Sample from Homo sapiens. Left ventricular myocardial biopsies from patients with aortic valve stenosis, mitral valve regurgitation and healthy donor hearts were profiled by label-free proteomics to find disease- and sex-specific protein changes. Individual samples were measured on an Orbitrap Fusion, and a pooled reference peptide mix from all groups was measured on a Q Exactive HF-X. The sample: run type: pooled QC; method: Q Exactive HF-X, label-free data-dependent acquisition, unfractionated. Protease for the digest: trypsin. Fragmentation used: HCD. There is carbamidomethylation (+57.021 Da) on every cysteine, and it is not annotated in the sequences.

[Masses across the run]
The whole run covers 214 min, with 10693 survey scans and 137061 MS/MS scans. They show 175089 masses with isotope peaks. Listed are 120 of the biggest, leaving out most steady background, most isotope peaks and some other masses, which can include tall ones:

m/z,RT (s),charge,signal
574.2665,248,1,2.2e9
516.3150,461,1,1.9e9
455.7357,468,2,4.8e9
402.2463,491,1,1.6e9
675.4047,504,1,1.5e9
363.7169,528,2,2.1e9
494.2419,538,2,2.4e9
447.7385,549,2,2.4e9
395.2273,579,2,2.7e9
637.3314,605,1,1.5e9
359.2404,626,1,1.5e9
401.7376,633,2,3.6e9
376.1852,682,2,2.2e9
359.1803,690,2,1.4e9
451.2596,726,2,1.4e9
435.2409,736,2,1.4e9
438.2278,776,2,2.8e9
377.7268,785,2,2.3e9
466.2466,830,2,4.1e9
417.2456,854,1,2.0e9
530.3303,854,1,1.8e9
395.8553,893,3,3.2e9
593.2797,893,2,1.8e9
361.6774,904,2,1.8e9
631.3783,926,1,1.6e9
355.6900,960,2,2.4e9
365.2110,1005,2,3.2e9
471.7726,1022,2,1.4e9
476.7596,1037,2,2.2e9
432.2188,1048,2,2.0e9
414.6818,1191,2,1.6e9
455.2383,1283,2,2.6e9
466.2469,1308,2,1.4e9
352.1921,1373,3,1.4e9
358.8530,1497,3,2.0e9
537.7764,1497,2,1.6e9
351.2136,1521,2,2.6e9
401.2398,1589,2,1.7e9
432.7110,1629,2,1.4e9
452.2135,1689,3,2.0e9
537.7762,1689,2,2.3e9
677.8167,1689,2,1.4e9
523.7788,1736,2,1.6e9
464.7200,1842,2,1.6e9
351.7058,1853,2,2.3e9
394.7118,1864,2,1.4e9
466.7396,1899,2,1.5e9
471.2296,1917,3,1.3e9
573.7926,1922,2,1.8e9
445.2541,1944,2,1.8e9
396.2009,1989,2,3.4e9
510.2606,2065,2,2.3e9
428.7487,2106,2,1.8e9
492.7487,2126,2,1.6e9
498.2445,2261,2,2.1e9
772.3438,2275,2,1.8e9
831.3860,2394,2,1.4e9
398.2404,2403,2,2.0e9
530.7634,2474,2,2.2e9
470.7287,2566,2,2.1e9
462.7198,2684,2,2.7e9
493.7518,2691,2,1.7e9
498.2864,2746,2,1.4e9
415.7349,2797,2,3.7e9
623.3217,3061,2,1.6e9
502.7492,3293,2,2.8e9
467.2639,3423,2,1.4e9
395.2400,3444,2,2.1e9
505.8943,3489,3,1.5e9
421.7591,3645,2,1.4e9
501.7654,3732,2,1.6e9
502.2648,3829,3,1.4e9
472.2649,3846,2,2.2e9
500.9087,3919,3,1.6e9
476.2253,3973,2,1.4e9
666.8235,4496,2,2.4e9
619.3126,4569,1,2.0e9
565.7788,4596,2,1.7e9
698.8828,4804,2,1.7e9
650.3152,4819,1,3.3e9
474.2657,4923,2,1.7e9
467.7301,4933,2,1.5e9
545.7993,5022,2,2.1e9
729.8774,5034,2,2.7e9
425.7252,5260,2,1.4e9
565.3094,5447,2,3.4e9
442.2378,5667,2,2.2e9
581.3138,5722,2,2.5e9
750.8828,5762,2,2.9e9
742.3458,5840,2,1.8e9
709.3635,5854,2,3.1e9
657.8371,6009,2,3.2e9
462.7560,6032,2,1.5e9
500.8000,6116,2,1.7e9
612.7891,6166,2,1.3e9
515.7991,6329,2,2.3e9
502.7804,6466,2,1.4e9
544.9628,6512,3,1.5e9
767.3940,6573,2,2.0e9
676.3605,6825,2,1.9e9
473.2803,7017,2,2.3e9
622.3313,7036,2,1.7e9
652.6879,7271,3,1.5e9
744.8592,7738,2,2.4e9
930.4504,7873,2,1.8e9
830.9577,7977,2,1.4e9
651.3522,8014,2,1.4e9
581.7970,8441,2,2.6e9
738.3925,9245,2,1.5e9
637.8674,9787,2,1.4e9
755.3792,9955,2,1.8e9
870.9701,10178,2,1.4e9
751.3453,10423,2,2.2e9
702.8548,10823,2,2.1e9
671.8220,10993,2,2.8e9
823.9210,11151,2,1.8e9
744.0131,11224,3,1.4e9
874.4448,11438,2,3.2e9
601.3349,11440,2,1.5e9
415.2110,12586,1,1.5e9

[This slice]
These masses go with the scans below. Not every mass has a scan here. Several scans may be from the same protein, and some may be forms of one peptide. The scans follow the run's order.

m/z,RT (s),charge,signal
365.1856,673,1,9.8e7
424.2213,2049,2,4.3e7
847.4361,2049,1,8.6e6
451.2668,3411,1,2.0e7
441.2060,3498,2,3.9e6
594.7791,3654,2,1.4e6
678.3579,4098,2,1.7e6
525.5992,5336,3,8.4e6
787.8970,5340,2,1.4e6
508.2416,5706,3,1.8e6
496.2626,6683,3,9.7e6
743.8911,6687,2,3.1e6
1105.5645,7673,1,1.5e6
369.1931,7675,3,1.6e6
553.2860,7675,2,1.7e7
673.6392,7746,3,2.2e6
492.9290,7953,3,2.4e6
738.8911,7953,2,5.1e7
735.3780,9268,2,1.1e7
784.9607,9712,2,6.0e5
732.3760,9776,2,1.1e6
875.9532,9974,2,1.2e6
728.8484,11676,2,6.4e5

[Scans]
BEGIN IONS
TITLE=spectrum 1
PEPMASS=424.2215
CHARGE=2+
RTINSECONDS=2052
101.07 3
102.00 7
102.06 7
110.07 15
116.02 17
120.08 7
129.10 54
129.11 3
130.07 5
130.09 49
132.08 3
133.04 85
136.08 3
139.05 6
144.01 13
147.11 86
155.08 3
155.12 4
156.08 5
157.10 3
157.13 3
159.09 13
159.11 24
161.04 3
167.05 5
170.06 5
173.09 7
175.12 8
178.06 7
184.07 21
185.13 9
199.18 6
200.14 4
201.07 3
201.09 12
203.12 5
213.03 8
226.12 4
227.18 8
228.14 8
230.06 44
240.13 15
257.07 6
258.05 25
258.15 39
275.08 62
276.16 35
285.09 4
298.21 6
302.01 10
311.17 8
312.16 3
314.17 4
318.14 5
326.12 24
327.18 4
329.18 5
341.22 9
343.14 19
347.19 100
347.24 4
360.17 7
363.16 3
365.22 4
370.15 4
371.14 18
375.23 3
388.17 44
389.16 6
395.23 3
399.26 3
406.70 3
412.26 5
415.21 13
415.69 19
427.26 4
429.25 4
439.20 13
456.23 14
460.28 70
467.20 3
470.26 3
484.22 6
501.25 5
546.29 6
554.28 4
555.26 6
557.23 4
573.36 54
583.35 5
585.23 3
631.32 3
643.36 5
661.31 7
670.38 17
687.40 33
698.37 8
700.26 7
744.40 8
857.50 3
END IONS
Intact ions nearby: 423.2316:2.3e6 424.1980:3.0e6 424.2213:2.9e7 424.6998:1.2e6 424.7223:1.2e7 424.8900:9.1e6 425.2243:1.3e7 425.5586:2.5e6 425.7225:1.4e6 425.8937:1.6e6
Fragment matches: [(147.11, "y1 +K"), (276.16, "y2 +E"), (347.19, "y3 +A"), (460.28, "y4 +L"), (573.36, "y5 +L"), (687.40, "y6 +N"), (275.08, "b2 +CN"), (388.17, "b3 +L"), (501.25, "b4 +L"), (129.10, "y1-H2O"), (130.09, "y1-NH3"), (258.15, "y2-H2O"), (329.18, "y3-H2O"), (670.38, "y6-NH3"), (257.07, "b2-H2O"), (258.05, "b2-NH3"), (370.15, "b3-H2O"), (371.14, "b3-NH3"), (484.22, "b4-NH3"), (554.28, "b5-H2O"), (555.26, "b5-NH3"), (133.04, "a1"), (360.17, "a3"), (415.21, "p-H2O(2+)"), (157.13, "internal LA-CO"), (173.09, "internal AE-CO"), (185.13, "internal LA"), (199.18, "internal LL-CO"), (200.14, "internal NL-CO"), (201.09, "internal AE"), (227.18, "internal LL"), (228.14, "internal NL"), (298.21, "internal LLA"), (314.17, "internal LAE"), (341.22, "internal NLL"), (412.26, "internal NLLA"), (427.26, "internal LLAE"), (102.06, "imm. E")]
Proposed peptides:
1. CNLLAEK [99%]

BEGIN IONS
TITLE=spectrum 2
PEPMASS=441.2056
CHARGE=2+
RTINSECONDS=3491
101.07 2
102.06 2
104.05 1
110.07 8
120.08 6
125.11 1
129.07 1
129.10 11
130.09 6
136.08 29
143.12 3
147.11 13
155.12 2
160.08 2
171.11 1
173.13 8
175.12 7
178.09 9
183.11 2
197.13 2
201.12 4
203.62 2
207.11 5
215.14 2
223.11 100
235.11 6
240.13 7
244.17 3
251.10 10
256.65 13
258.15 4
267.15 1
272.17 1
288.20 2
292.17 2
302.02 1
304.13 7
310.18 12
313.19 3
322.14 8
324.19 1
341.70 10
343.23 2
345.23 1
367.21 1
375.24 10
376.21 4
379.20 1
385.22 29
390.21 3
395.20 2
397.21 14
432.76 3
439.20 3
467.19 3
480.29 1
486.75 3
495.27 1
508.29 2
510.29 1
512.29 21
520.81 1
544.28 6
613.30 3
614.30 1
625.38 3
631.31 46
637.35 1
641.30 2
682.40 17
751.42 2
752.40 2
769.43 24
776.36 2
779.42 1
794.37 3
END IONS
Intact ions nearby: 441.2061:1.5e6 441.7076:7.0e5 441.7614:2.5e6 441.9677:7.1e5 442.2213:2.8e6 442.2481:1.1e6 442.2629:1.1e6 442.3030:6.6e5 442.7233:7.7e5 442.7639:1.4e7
Fragment matches: [(147.11, "y1 +K"), (310.18, "y2 +Y"), (397.21, "y3 +S"), (544.28, "y4 +F"), (631.31, "y5 +S"), (794.37, "y6 +Y"), (251.10, "b2 +SY"), (129.10, "y1-H2O"), (130.09, "y1-NH3"), (292.17, "y2-H2O"), (379.20, "y3-H2O"), (613.30, "y5-H2O"), (776.36, "y6-H2O"), (467.19, "b4-H2O"), (223.11, "a2"), (207.11, "internal SF-CO"), (235.11, "internal SF"), (304.13, "internal SFS-H2O"), (322.14, "internal SFS"), (120.08, "imm. F"), (136.08, "imm. Y")]
Proposed peptides:
1. SYSFSYK [99%]

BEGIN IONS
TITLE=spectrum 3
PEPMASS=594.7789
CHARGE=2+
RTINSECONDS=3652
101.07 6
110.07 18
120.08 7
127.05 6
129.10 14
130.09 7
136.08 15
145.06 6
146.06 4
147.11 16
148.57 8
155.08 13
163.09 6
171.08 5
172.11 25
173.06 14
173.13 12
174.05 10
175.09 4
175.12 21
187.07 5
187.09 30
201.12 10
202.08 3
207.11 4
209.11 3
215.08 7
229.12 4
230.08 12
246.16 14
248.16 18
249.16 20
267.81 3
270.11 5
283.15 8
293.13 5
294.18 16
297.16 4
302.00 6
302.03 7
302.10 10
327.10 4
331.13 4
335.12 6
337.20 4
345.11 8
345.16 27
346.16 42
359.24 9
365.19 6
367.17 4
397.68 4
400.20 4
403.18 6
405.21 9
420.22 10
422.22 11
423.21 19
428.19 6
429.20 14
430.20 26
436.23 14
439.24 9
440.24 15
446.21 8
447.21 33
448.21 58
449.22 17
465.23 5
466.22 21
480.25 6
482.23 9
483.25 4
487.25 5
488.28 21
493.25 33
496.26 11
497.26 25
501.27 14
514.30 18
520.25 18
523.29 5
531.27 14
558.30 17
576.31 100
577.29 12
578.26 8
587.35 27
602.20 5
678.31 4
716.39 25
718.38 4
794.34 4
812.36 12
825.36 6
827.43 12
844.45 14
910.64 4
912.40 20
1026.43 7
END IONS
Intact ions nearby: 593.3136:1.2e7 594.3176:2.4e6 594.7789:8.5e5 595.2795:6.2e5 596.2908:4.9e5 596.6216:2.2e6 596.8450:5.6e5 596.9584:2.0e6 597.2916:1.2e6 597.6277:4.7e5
Fragment matches: [(175.12, "y1 +R"), (246.16, "y2 +A"), (359.24, "y3 +I"), (488.28, "y4 +E"), (587.35, "y5 +V"), (294.18, "y5(2+)"), (716.39, "y6 +E"), (844.45, "y7 +Q"), (173.06, "b2 +DG"), (230.08, "b3 +G"), (345.11, "b4 +N(+0.98)"), (602.20, "b6 +QE"), (827.43, "y7-NH3"), (327.10, "b4-H2O"), (145.06, "a2"), (202.08, "a3"), (101.07, "imm. Q")]
Proposed peptides:
1. DGGN(+0.98)QEVEIAR [99%]

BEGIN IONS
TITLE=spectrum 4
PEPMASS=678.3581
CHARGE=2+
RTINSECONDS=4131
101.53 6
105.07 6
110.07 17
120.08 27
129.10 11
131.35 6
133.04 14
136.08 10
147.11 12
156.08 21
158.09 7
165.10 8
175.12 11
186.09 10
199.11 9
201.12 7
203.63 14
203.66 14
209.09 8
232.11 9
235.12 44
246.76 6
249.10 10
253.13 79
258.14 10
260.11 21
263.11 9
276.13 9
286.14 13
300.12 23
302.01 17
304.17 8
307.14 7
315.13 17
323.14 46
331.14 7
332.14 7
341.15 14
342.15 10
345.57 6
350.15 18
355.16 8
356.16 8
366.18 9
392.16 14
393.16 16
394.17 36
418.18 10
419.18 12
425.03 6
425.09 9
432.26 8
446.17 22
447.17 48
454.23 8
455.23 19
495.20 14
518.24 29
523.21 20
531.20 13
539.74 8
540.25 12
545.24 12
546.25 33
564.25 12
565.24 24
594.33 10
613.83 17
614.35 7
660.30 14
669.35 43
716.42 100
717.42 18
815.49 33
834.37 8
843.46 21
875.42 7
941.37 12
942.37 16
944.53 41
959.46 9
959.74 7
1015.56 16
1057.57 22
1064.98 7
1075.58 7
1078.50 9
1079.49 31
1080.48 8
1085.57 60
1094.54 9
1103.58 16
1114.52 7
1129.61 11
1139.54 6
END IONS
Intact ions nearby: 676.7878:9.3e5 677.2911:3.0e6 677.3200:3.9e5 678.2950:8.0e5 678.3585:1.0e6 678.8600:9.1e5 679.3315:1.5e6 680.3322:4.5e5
Fragment matches: [(156.08, "y1 +H"), (253.13, "y2 +P"), (716.42, "y6"), (815.49, "y7 +V"), (944.53, "y8 +E"), (1015.56, "y9 +A"), (1129.61, "y10 +N"), (613.83, "y11(2+) +P"), (341.15, "b3 +EPN"), (1103.58, "b10"), (235.12, "y2-H2O"), (209.09, "b2-H2O"), (323.14, "b3-H2O"), (394.17, "b4-H2O"), (523.21, "b5-H2O"), (1085.57, "b10-H2O"), (199.11, "a2"), (669.35, "p-H2O(2+)"), (315.13, "internal NAE"), (110.07, "imm. H")]
Proposed peptides:
1. EPNAEVPRPIPH [99%]

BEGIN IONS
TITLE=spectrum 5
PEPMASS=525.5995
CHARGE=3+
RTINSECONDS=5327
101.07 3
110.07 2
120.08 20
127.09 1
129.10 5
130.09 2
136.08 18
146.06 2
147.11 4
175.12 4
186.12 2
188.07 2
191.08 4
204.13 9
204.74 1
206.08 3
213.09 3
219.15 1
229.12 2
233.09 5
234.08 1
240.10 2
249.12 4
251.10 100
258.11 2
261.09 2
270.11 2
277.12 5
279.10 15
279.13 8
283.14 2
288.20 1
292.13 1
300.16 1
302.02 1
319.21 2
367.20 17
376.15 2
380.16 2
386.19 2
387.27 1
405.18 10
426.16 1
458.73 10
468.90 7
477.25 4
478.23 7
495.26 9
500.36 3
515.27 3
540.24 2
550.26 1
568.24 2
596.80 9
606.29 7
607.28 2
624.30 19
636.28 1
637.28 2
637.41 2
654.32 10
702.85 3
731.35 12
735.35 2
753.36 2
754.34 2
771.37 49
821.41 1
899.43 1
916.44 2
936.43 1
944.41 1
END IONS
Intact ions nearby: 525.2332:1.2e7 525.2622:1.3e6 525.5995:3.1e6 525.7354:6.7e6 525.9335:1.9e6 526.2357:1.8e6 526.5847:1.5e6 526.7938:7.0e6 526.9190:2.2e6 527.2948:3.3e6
Fragment matches: [(175.12, "y1 +R"), (916.44, "y7"), (458.73, "y7(2+)"), (515.27, "y8(2+) +I"), (596.80, "y9(2+) +Y"), (654.32, "y10(2+) +D"), (702.85, "y11(2+) +P"), (468.90, "y11(3+)"), (731.35, "y12(2+) +G"), (899.43, "y7-NH3"), (136.08, "imm. Y")]
Proposed peptides:
1. IGPDYIPTEEERR [98%]

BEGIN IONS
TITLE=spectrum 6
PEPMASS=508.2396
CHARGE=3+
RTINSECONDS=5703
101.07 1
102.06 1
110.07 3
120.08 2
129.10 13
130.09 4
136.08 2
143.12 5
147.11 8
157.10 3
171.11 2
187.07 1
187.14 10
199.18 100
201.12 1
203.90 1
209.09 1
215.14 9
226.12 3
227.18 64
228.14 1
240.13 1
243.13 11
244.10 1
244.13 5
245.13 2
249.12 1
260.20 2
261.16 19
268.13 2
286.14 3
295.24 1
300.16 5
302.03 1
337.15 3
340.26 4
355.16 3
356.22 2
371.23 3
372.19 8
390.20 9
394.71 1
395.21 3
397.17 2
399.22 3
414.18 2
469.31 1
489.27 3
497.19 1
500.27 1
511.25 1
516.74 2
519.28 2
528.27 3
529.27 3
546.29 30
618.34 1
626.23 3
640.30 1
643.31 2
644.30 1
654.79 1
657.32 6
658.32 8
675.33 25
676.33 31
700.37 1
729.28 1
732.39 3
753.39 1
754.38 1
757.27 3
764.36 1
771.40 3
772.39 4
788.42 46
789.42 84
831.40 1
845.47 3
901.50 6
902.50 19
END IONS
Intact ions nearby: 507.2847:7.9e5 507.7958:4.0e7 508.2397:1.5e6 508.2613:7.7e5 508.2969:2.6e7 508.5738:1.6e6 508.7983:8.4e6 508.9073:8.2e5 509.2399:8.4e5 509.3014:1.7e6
Fragment matches: [(147.11, "y1 +K"), (260.20, "y2 +L"), (764.36, "y7"), (516.74, "y9(2+) +HM"), (654.79, "y11(2+) +EF"), (215.14, "b2 +TI"), (129.10, "y1-H2O"), (130.09, "y1-NH3"), (371.23, "y3-H2O"), (700.37, "y7-CH4SO"), (831.40, "y8-CH4SO"), (187.14, "a2"), (102.06, "imm. E"), (110.07, "imm. H"), (120.08, "imm. F")]
Proposed peptides:
1. TIEFHMGGNM(+15.99)ELK [80%]
2. TIEFHM(+15.99)GGNMELK [10%]
These differ only in where the modification sits.

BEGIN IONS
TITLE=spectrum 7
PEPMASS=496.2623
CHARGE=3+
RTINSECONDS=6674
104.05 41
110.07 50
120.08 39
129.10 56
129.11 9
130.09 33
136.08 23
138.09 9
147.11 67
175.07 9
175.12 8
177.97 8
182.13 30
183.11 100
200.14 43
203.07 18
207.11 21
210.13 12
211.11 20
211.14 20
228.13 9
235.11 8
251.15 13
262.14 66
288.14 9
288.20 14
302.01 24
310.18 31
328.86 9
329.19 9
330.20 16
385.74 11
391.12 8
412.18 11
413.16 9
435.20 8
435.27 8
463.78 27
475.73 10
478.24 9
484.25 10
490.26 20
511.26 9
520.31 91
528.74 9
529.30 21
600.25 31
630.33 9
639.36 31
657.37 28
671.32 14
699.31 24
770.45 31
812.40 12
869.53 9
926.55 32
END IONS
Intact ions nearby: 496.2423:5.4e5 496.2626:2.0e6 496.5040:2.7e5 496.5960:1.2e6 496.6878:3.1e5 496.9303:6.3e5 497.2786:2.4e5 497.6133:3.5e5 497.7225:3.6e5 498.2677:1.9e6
Fragment matches: [(147.11, "y1 +K"), (310.18, "y2 +Y"), (520.31, "y4 +PL"), (657.37, "y5 +H"), (329.19, "y5(2+)"), (770.45, "y6 +I"), (385.74, "y6(2+)"), (869.53, "y7 +V"), (435.27, "y7(2+)"), (926.55, "y8 +G"), (463.78, "y8(2+)"), (529.30, "y9(2+) +M"), (630.33, "y11(2+) +SD"), (228.13, "b2 +QV"), (129.10, "y1-H2O"), (130.09, "y1-NH3"), (210.13, "b2-H2O"), (211.11, "b2-NH3"), (412.18, "b4-H2O"), (413.16, "b4-NH3"), (600.25, "b6-H2O"), (699.31, "b7-H2O"), (812.40, "b8-H2O"), (475.73, "b9-NH3(2+)"), (200.14, "a2"), (490.26, "p-H2O(3+)"), (175.07, "internal SD-CO"), (203.07, "internal SD"), (211.14, "internal PL"), (251.15, "internal IH"), (288.14, "internal MGV"), (511.26, "internal HPLY"), (104.05, "imm. M"), (110.07, "imm. H"), (136.08, "imm. Y")]
Proposed peptides:
1. QVSDMGVIHPLYK [99%]

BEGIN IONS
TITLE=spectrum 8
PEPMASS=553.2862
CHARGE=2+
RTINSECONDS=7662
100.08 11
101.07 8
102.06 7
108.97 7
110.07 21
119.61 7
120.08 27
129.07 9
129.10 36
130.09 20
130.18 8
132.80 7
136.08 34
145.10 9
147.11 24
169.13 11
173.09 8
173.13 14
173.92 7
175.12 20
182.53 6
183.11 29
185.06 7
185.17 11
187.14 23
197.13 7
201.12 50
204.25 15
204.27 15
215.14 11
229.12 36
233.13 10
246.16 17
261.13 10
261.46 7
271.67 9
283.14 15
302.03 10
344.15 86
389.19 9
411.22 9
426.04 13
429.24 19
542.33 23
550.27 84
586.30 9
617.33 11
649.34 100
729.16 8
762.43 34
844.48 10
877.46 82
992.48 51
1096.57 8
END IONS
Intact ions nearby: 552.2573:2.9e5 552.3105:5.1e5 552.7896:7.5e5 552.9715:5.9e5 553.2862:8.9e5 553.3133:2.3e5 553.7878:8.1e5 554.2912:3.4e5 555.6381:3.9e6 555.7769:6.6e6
Fragment matches: [(175.12, "y1 +R"), (246.16, "y2 +A"), (550.27, "y4 +NW(+3.99)"), (649.34, "y5 +V"), (762.43, "y6 +L"), (877.46, "y7 +D"), (992.48, "y8 +D"), (229.12, "b2 +LD"), (344.15, "b3 +D"), (201.12, "a2")]
Proposed peptides:
1. LDDLVNW(+3.99)AR [90%]

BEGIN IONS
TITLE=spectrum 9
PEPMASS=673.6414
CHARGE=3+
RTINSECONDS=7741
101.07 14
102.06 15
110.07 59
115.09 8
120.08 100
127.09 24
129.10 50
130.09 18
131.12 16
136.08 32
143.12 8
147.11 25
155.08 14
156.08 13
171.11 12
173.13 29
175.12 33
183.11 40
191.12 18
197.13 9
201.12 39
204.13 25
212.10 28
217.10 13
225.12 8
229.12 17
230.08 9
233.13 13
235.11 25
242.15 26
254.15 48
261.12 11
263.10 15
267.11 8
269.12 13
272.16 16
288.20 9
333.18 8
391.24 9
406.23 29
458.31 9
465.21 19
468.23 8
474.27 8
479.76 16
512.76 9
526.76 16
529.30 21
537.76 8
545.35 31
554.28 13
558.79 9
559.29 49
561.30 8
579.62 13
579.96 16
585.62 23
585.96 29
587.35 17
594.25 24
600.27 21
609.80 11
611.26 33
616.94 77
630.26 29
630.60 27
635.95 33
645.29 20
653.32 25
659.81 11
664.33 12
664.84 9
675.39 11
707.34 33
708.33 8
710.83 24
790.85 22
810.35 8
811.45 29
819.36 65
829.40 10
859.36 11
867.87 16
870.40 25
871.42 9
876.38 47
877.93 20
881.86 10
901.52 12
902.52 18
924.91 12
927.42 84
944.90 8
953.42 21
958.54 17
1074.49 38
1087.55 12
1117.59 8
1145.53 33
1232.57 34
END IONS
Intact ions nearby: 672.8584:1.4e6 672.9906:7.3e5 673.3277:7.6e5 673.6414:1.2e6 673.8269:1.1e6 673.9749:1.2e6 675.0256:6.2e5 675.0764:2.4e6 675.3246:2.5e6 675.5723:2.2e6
Fragment matches: [(175.12, "y1 +R"), (288.20, "y2 +L"), (458.31, "y4 +GL"), (545.35, "y5 +S"), (811.45, "y7 +HE"), (406.23, "y7(2+)"), (479.76, "y8(2+) +F"), (1087.55, "y9 +E"), (609.80, "y10(2+) +M"), (653.32, "y11(2+) +S"), (710.83, "y12(2+) +D"), (790.85, "y13(2+) +C"), (819.36, "y14(2+) +G"), (876.38, "y15(2+) +N"), (924.91, "y16(2+) +P"), (616.94, "y16(3+)"), (953.42, "y17(2+) +G"), (635.95, "y17(3+)"), (171.11, "b2 +IG"), (810.35, "y14-H2O(2+)"), (867.87, "y15-NH3(2+)"), (944.90, "y17-NH3(2+)"), (143.12, "a2"), (269.12, "internal GPN"), (102.06, "imm. E"), (110.07, "imm. H"), (120.08, "imm. F")]
Proposed peptides:
1. IGPNGCDSMEFHESGLLR [99%]

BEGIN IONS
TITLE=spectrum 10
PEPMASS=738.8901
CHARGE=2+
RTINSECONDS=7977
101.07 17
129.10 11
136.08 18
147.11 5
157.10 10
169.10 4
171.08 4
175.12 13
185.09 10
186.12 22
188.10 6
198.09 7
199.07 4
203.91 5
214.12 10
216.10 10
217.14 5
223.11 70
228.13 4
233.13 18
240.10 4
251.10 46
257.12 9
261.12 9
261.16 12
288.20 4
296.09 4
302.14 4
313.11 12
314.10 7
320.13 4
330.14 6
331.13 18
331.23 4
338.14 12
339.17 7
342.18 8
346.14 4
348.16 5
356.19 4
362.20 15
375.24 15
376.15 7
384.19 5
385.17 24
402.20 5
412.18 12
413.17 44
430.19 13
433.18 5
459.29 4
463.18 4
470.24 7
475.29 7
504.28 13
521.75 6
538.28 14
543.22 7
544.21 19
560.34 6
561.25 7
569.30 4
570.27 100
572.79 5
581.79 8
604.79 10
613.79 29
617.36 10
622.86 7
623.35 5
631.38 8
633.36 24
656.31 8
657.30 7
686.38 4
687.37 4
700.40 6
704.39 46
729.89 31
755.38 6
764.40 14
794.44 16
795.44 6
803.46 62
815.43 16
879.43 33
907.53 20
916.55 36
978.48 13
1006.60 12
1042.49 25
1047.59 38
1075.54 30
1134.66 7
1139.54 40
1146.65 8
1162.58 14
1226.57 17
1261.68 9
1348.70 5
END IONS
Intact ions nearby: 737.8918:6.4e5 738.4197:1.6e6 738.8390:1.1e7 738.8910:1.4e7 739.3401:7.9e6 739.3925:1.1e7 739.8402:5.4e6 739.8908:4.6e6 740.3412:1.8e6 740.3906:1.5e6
Fragment matches: [(147.11, "y1 +K"), (261.16, "y2 +N"), (362.20, "y3 +T"), (475.29, "y4 +L"), (633.36, "y6 +GT"), (704.39, "y7 +A"), (803.46, "y8 +V"), (916.55, "y9 +I"), (1047.59, "y10 +M"), (1146.65, "y11 +V"), (1261.68, "y12 +D"), (1348.70, "y13 +S"), (216.10, "b2 +QS"), (331.13, "b3 +D"), (430.19, "b4 +V"), (129.10, "y1-H2O"), (686.38, "y7-H2O"), (687.37, "y7-NH3"), (198.09, "b2-H2O"), (199.07, "b2-NH3"), (313.11, "b3-H2O"), (314.10, "b3-NH3"), (412.18, "b4-H2O"), (413.17, "b4-NH3"), (543.22, "b5-H2O"), (544.21, "b5-NH3"), (656.31, "b6-H2O"), (657.30, "b6-NH3"), (755.38, "b7-H2O"), (101.07, "a1"), (188.10, "a2"), (402.20, "a4"), (729.89, "p-H2O(2+)"), (228.13, "internal VAG"), (302.14, "internal SDV"), (346.14, "internal DVM"), (433.18, "internal SDVM")]
Proposed peptides:
1. QSDVMIVAGTLTNK [99%]
Probably co-isolated: SYSPYDM(+15.99)LESIR (2+, m/z 738.84): y1 175.12, b2 251.10, y2 288.20, b3 338.14, y3 375.24, y4 504.28, y5 617.36, y6 764.40, y7 879.43, y8 1042.49, y9 1139.54, y10 1226.57

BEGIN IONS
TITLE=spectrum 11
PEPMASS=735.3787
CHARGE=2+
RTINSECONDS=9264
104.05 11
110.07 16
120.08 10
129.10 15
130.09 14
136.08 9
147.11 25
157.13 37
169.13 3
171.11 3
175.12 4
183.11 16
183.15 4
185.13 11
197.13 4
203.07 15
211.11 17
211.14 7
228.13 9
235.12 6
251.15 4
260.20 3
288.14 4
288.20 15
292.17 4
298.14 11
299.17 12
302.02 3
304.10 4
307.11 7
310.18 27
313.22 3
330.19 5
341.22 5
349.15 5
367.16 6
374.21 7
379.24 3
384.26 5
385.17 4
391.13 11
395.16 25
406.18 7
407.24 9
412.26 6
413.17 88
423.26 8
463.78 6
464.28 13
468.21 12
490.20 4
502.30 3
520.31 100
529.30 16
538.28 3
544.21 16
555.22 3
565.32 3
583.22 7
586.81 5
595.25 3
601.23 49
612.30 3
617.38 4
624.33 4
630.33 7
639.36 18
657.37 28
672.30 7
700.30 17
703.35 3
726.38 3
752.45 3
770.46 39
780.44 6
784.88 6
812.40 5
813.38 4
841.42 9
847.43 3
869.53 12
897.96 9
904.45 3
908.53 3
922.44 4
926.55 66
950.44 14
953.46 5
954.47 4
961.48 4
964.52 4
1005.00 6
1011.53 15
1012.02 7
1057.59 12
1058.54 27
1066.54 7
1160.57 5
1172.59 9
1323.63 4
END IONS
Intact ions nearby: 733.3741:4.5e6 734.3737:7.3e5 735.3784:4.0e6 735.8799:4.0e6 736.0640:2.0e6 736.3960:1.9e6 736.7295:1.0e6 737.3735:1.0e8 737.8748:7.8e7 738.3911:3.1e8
Against scan 7, the neutral mass is about 17.02 Da lighter. Recurring here: scan 7's y4, y5, y6, y7, y8, y8(2+), y9(2+) and y11(2+). Shifted by that mass: scan 7's b2 to 211.11.
Fragment matches: [(147.11, "y1 +K"), (310.18, "y2 +Y"), (423.26, "y3 +L"), (520.31, "y4 +P"), (657.37, "y5 +H"), (770.46, "y6 +I"), (869.53, "y7 +V"), (926.55, "y8 +G"), (463.78, "y8(2+)"), (1057.59, "y9 +M"), (529.30, "y9(2+)"), (586.81, "y10(2+) +D"), (630.33, "y11(2+) +S"), (211.11, "b2 +(-17.03)-QV"), (298.14, "b3 +S"), (413.17, "b4 +D"), (544.21, "b5 +M"), (601.23, "b6 +G"), (700.30, "b7 +V"), (813.38, "b8 +I"), (950.44, "b9 +H"), (1160.57, "b11 +PL"), (1323.63, "b12 +Y"), (129.10, "y1-H2O"), (130.09, "y1-NH3"), (292.17, "y2-H2O"), (502.30, "y4-H2O"), (395.16, "b4-H2O"), (583.22, "b6-H2O"), (183.11, "a2"), (385.17, "a4"), (672.30, "a7"), (922.44, "a9"), (726.38, "p-H2O(2+)"), (183.15, "internal PL-CO"), (203.07, "internal SD"), (211.14, "internal PL"), (235.12, "internal HP"), (251.15, "internal IH"), (288.14, "internal MGV"), (304.10, "internal DMG"), (374.21, "internal PLY"), (391.13, "internal SDMG"), (407.24, "internal GVIH"), (104.05, "imm. M"), (110.07, "imm. H"), (136.08, "imm. Y")]
Proposed peptides:
1. (-17.03)-QVSDMGVIHPLYK [99%]

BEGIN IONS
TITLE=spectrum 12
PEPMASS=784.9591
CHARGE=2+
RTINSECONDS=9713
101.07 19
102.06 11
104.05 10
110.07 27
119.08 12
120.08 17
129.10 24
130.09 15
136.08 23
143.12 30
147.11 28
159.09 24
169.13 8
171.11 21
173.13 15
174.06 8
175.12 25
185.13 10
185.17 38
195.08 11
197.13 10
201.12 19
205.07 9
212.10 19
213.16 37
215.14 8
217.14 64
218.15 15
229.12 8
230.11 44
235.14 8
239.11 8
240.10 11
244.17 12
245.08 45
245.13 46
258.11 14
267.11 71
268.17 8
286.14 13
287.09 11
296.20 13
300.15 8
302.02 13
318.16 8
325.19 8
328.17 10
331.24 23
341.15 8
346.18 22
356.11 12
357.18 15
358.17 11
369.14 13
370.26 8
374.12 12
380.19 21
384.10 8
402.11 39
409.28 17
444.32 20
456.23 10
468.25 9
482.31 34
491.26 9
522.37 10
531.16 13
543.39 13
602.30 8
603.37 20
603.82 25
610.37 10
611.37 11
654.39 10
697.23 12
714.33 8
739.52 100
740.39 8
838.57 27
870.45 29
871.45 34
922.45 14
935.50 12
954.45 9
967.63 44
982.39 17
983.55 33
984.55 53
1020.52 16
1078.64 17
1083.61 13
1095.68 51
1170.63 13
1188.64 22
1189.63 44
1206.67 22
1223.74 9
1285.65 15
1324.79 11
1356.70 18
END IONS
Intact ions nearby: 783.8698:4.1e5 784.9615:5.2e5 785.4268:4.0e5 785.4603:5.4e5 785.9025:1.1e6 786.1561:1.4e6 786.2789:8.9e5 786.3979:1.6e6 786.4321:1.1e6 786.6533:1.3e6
Fragment matches: [(147.11, "y1 +K"), (218.15, "y2 +A"), (331.24, "y3 +L"), (444.32, "y4 +I"), (543.39, "y5 +V"), (739.52, "y7 +PV"), (370.26, "y7(2+)"), (838.57, "y8 +V"), (967.63, "y9 +E"), (1095.68, "y10 +Q"), (1223.74, "y11 +Q"), (1324.79, "y12 +T"), (245.13, "b2 +ML"), (346.18, "b3 +T"), (602.30, "b5 +QQ"), (129.10, "y1-H2O"), (130.09, "y1-NH3"), (201.12, "y2-NH3"), (603.37, "y11-H2O(2+)"), (654.39, "y12-NH3(2+)"), (328.17, "b3-H2O"), (456.23, "b4-H2O"), (217.14, "a2"), (296.20, "internal VPV"), (357.18, "internal QEV"), (358.17, "internal TQQ"), (409.28, "internal PVVI"), (522.37, "internal PVVIL"), (101.07, "imm. Q"), (102.06, "imm. E"), (104.05, "imm. M")]
Proposed peptides:
1. MLTQQEVPVVILAK [99%]

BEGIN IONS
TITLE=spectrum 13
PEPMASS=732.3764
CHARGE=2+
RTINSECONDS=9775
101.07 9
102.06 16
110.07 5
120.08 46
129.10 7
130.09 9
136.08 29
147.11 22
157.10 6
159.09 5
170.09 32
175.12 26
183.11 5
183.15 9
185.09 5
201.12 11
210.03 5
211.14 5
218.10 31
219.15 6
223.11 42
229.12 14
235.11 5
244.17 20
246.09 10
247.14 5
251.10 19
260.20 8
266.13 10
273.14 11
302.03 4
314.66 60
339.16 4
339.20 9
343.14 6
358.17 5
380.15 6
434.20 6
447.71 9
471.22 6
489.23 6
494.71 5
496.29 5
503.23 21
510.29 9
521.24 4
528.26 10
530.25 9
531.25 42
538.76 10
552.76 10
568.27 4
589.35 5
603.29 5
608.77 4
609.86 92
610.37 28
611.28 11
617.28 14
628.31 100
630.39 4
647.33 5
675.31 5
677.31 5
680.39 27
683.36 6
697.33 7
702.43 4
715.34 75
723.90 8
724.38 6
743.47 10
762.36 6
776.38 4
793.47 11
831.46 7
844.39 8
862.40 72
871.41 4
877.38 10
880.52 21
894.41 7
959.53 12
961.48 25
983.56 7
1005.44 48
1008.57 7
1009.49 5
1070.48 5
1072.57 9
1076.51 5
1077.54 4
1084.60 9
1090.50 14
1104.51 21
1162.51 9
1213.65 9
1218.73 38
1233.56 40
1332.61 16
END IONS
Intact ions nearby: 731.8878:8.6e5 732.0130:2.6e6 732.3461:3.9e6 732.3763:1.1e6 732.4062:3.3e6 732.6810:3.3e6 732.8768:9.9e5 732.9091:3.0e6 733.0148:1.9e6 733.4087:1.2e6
Fragment matches: [(147.11, "y1 +K"), (510.29, "y4 +YTV"), (680.39, "y6 +GI"), (793.47, "y7 +I"), (983.56, "y8 +W(+3.99)"), (1084.60, "y9 +T"), (1213.65, "y10 +E"), (251.10, "b2 +SY"), (380.15, "b3 +E"), (129.10, "y1-H2O"), (130.09, "y1-NH3"), (223.11, "a2"), (102.06, "imm. E"), (136.08, "imm. Y"), (159.09, "imm. W")]
Proposed peptides:
1. SYETW(+3.99)IGIYTVK [40%]

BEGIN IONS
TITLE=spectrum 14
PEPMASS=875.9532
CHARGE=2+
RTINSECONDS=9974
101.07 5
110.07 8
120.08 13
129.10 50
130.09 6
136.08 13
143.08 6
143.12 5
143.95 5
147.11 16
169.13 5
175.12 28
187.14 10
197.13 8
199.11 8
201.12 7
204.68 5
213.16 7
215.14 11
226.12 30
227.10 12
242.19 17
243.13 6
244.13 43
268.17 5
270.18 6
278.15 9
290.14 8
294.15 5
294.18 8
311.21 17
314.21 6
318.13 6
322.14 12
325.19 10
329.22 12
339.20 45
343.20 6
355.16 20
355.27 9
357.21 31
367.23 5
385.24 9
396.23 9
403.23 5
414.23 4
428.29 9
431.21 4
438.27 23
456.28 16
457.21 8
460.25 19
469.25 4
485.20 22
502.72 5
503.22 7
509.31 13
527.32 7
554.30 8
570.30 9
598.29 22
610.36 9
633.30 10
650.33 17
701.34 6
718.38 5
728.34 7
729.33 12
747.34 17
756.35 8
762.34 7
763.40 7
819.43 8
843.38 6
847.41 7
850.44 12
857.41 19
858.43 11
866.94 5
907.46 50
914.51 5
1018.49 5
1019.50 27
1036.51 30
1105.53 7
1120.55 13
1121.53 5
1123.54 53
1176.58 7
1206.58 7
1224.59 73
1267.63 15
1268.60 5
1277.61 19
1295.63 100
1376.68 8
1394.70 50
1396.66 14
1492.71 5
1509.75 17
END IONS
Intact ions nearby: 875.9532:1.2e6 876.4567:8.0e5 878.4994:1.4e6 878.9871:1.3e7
Fragment matches: [(175.12, "y1 +R"), (290.14, "y2 +D"), (403.23, "y3 +L"), (460.25, "y4 +G"), (650.33, "y5 +W(+3.99)"), (763.40, "y6 +L"), (850.44, "y7 +S"), (907.46, "y8 +G"), (1036.51, "y9 +E"), (1123.54, "y10 +S"), (1224.59, "y11 +T"), (1295.63, "y12 +A"), (1394.70, "y13 +V"), (143.08, "b2 +AA"), (244.13, "b3 +T"), (357.21, "b4 +I"), (456.28, "b5 +V"), (527.32, "b6 +A"), (633.30, "y5-NH3"), (1018.49, "y9-H2O"), (1105.53, "y10-H2O"), (1206.58, "y11-H2O"), (1277.61, "y12-H2O"), (1376.68, "y13-H2O"), (226.12, "b3-H2O"), (339.20, "b4-H2O"), (438.27, "b5-H2O"), (509.31, "b6-H2O"), (610.36, "b7-H2O"), (329.22, "a4"), (428.29, "a5"), (866.94, "p-H2O(2+)"), (187.14, "internal TI-CO"), (197.13, "internal TI-H2O"), (201.12, "internal SL"), (213.16, "internal IV"), (215.14, "internal TI"), (314.21, "internal TIV"), (385.24, "internal ATIV")]
Proposed peptides:
1. AATIVATSEGSLW(+3.99)GLDR [90%]

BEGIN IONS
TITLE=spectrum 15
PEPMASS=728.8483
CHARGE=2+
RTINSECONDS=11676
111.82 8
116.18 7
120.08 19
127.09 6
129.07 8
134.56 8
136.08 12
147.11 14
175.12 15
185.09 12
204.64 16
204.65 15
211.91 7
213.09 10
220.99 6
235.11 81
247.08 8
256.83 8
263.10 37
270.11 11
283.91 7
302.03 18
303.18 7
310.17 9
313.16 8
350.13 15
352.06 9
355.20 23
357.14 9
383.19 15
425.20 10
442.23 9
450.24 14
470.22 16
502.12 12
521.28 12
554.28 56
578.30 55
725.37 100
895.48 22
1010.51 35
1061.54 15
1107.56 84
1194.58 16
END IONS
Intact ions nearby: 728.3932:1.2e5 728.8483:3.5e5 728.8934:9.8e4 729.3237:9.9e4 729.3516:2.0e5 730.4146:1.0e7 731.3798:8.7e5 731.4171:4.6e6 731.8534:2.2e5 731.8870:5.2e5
Fragment matches: [(175.12, "y1 +R"), (303.18, "y2 +Q"), (450.24, "y3 +F"), (521.28, "y4 +A"), (578.30, "y5 +G"), (725.37, "y6 +F"), (895.48, "y8 +GI"), (1010.51, "y9 +S(+27.99)"), (1107.56, "y10 +P"), (554.28, "y10(2+)"), (1194.58, "y11 +S"), (263.10, "b2 +DF"), (350.13, "b3 +S"), (235.11, "a2"), (129.07, "internal GA"), (185.09, "internal SP"), (213.09, "internal PS(+27.99)"), (270.11, "internal PS(+27.99)G"), (357.14, "internal SPS(+27.99)G"), (383.19, "internal PS(+27.99)GI"), (120.08, "imm. F")]
Proposed peptides:
1. DFSPS(+27.99)GIFGAFQR [90%]

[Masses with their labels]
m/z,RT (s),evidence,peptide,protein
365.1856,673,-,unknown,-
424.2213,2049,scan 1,CNLLAEK,AHSG
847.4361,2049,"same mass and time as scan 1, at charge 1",CNLLAEK,AHSG
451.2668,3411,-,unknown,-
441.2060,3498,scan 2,SYSFSYK,ATP5MF
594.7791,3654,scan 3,DGGN(+0.98)QEVEIAR,PRKAR2A
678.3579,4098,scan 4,EPNAEVPRPIPH,OCIAD1
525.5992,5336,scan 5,IGPDYIPTEEERR,OCIAD1
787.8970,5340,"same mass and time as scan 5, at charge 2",IGPDYIPTEEERR,OCIAD1
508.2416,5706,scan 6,TIEFHMGGNM(+15.99)ELK (site uncertain),SGCB
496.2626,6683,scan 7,QVSDMGVIHPLYK,SGCB
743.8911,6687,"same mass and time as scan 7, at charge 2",QVSDMGVIHPLYK,SGCB
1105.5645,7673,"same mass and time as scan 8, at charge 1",LDDLVNW(+3.99)AR,NDUFS7
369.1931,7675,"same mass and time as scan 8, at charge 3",LDDLVNW(+3.99)AR,NDUFS7
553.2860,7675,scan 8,LDDLVNW(+3.99)AR,NDUFS7
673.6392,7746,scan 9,IGPNGCDSMEFHESGLLR,SGCB
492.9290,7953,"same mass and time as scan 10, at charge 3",QSDVMIVAGTLTNK,NDUFS7
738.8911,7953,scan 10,QSDVMIVAGTLTNK,NDUFS7
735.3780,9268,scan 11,(-17.03)-QVSDMGVIHPLYK,SGCB
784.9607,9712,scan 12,MLTQQEVPVVILAK,LARS2
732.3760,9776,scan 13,SYETW(+3.99)IGIYTVK (only a guess),"EPDR1, if the peptide is right"
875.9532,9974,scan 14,AATIVATSEGSLW(+3.99)GLDR,PRKAR2A
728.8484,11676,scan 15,DFSPS(+27.99)GIFGAFQR,ATP5MF

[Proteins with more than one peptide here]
- Scans 2 and 15: 2 peptides of ATP synthase F(0) complex subunit f, mitochondrial (ATP5MF, P56134). These scans cover residues 34-46 and 77-83 of its 94 residues.
- Scans 3 and 14: 2 peptides of cAMP-dependent protein kinase type II-alpha regulatory subunit (PRKAR2A, P13861). These scans cover residues 218-234 and 319-329 of its 404 residues.
- Scans 4 and 5: 2 peptides of OCIA domain-containing protein 1 (OCIAD1, Q9NX40). These scans cover residues 9-33 of its 245 residues.
- Scans 6, 7, 9 and 11: 3 peptides of Beta-sarcoglycan (SGCB, Q16585). These scans cover residues 92-109, 112-124 and 238-250 of its 318 residues.
- Scans 8 and 10: 2 peptides of NADH dehydrogenase [ubiquinone] iron-sulfur protein 7, mitochondrial (NDUFS7, O75251). These scans cover residues 67-75 and 116-129 of its 213 residues.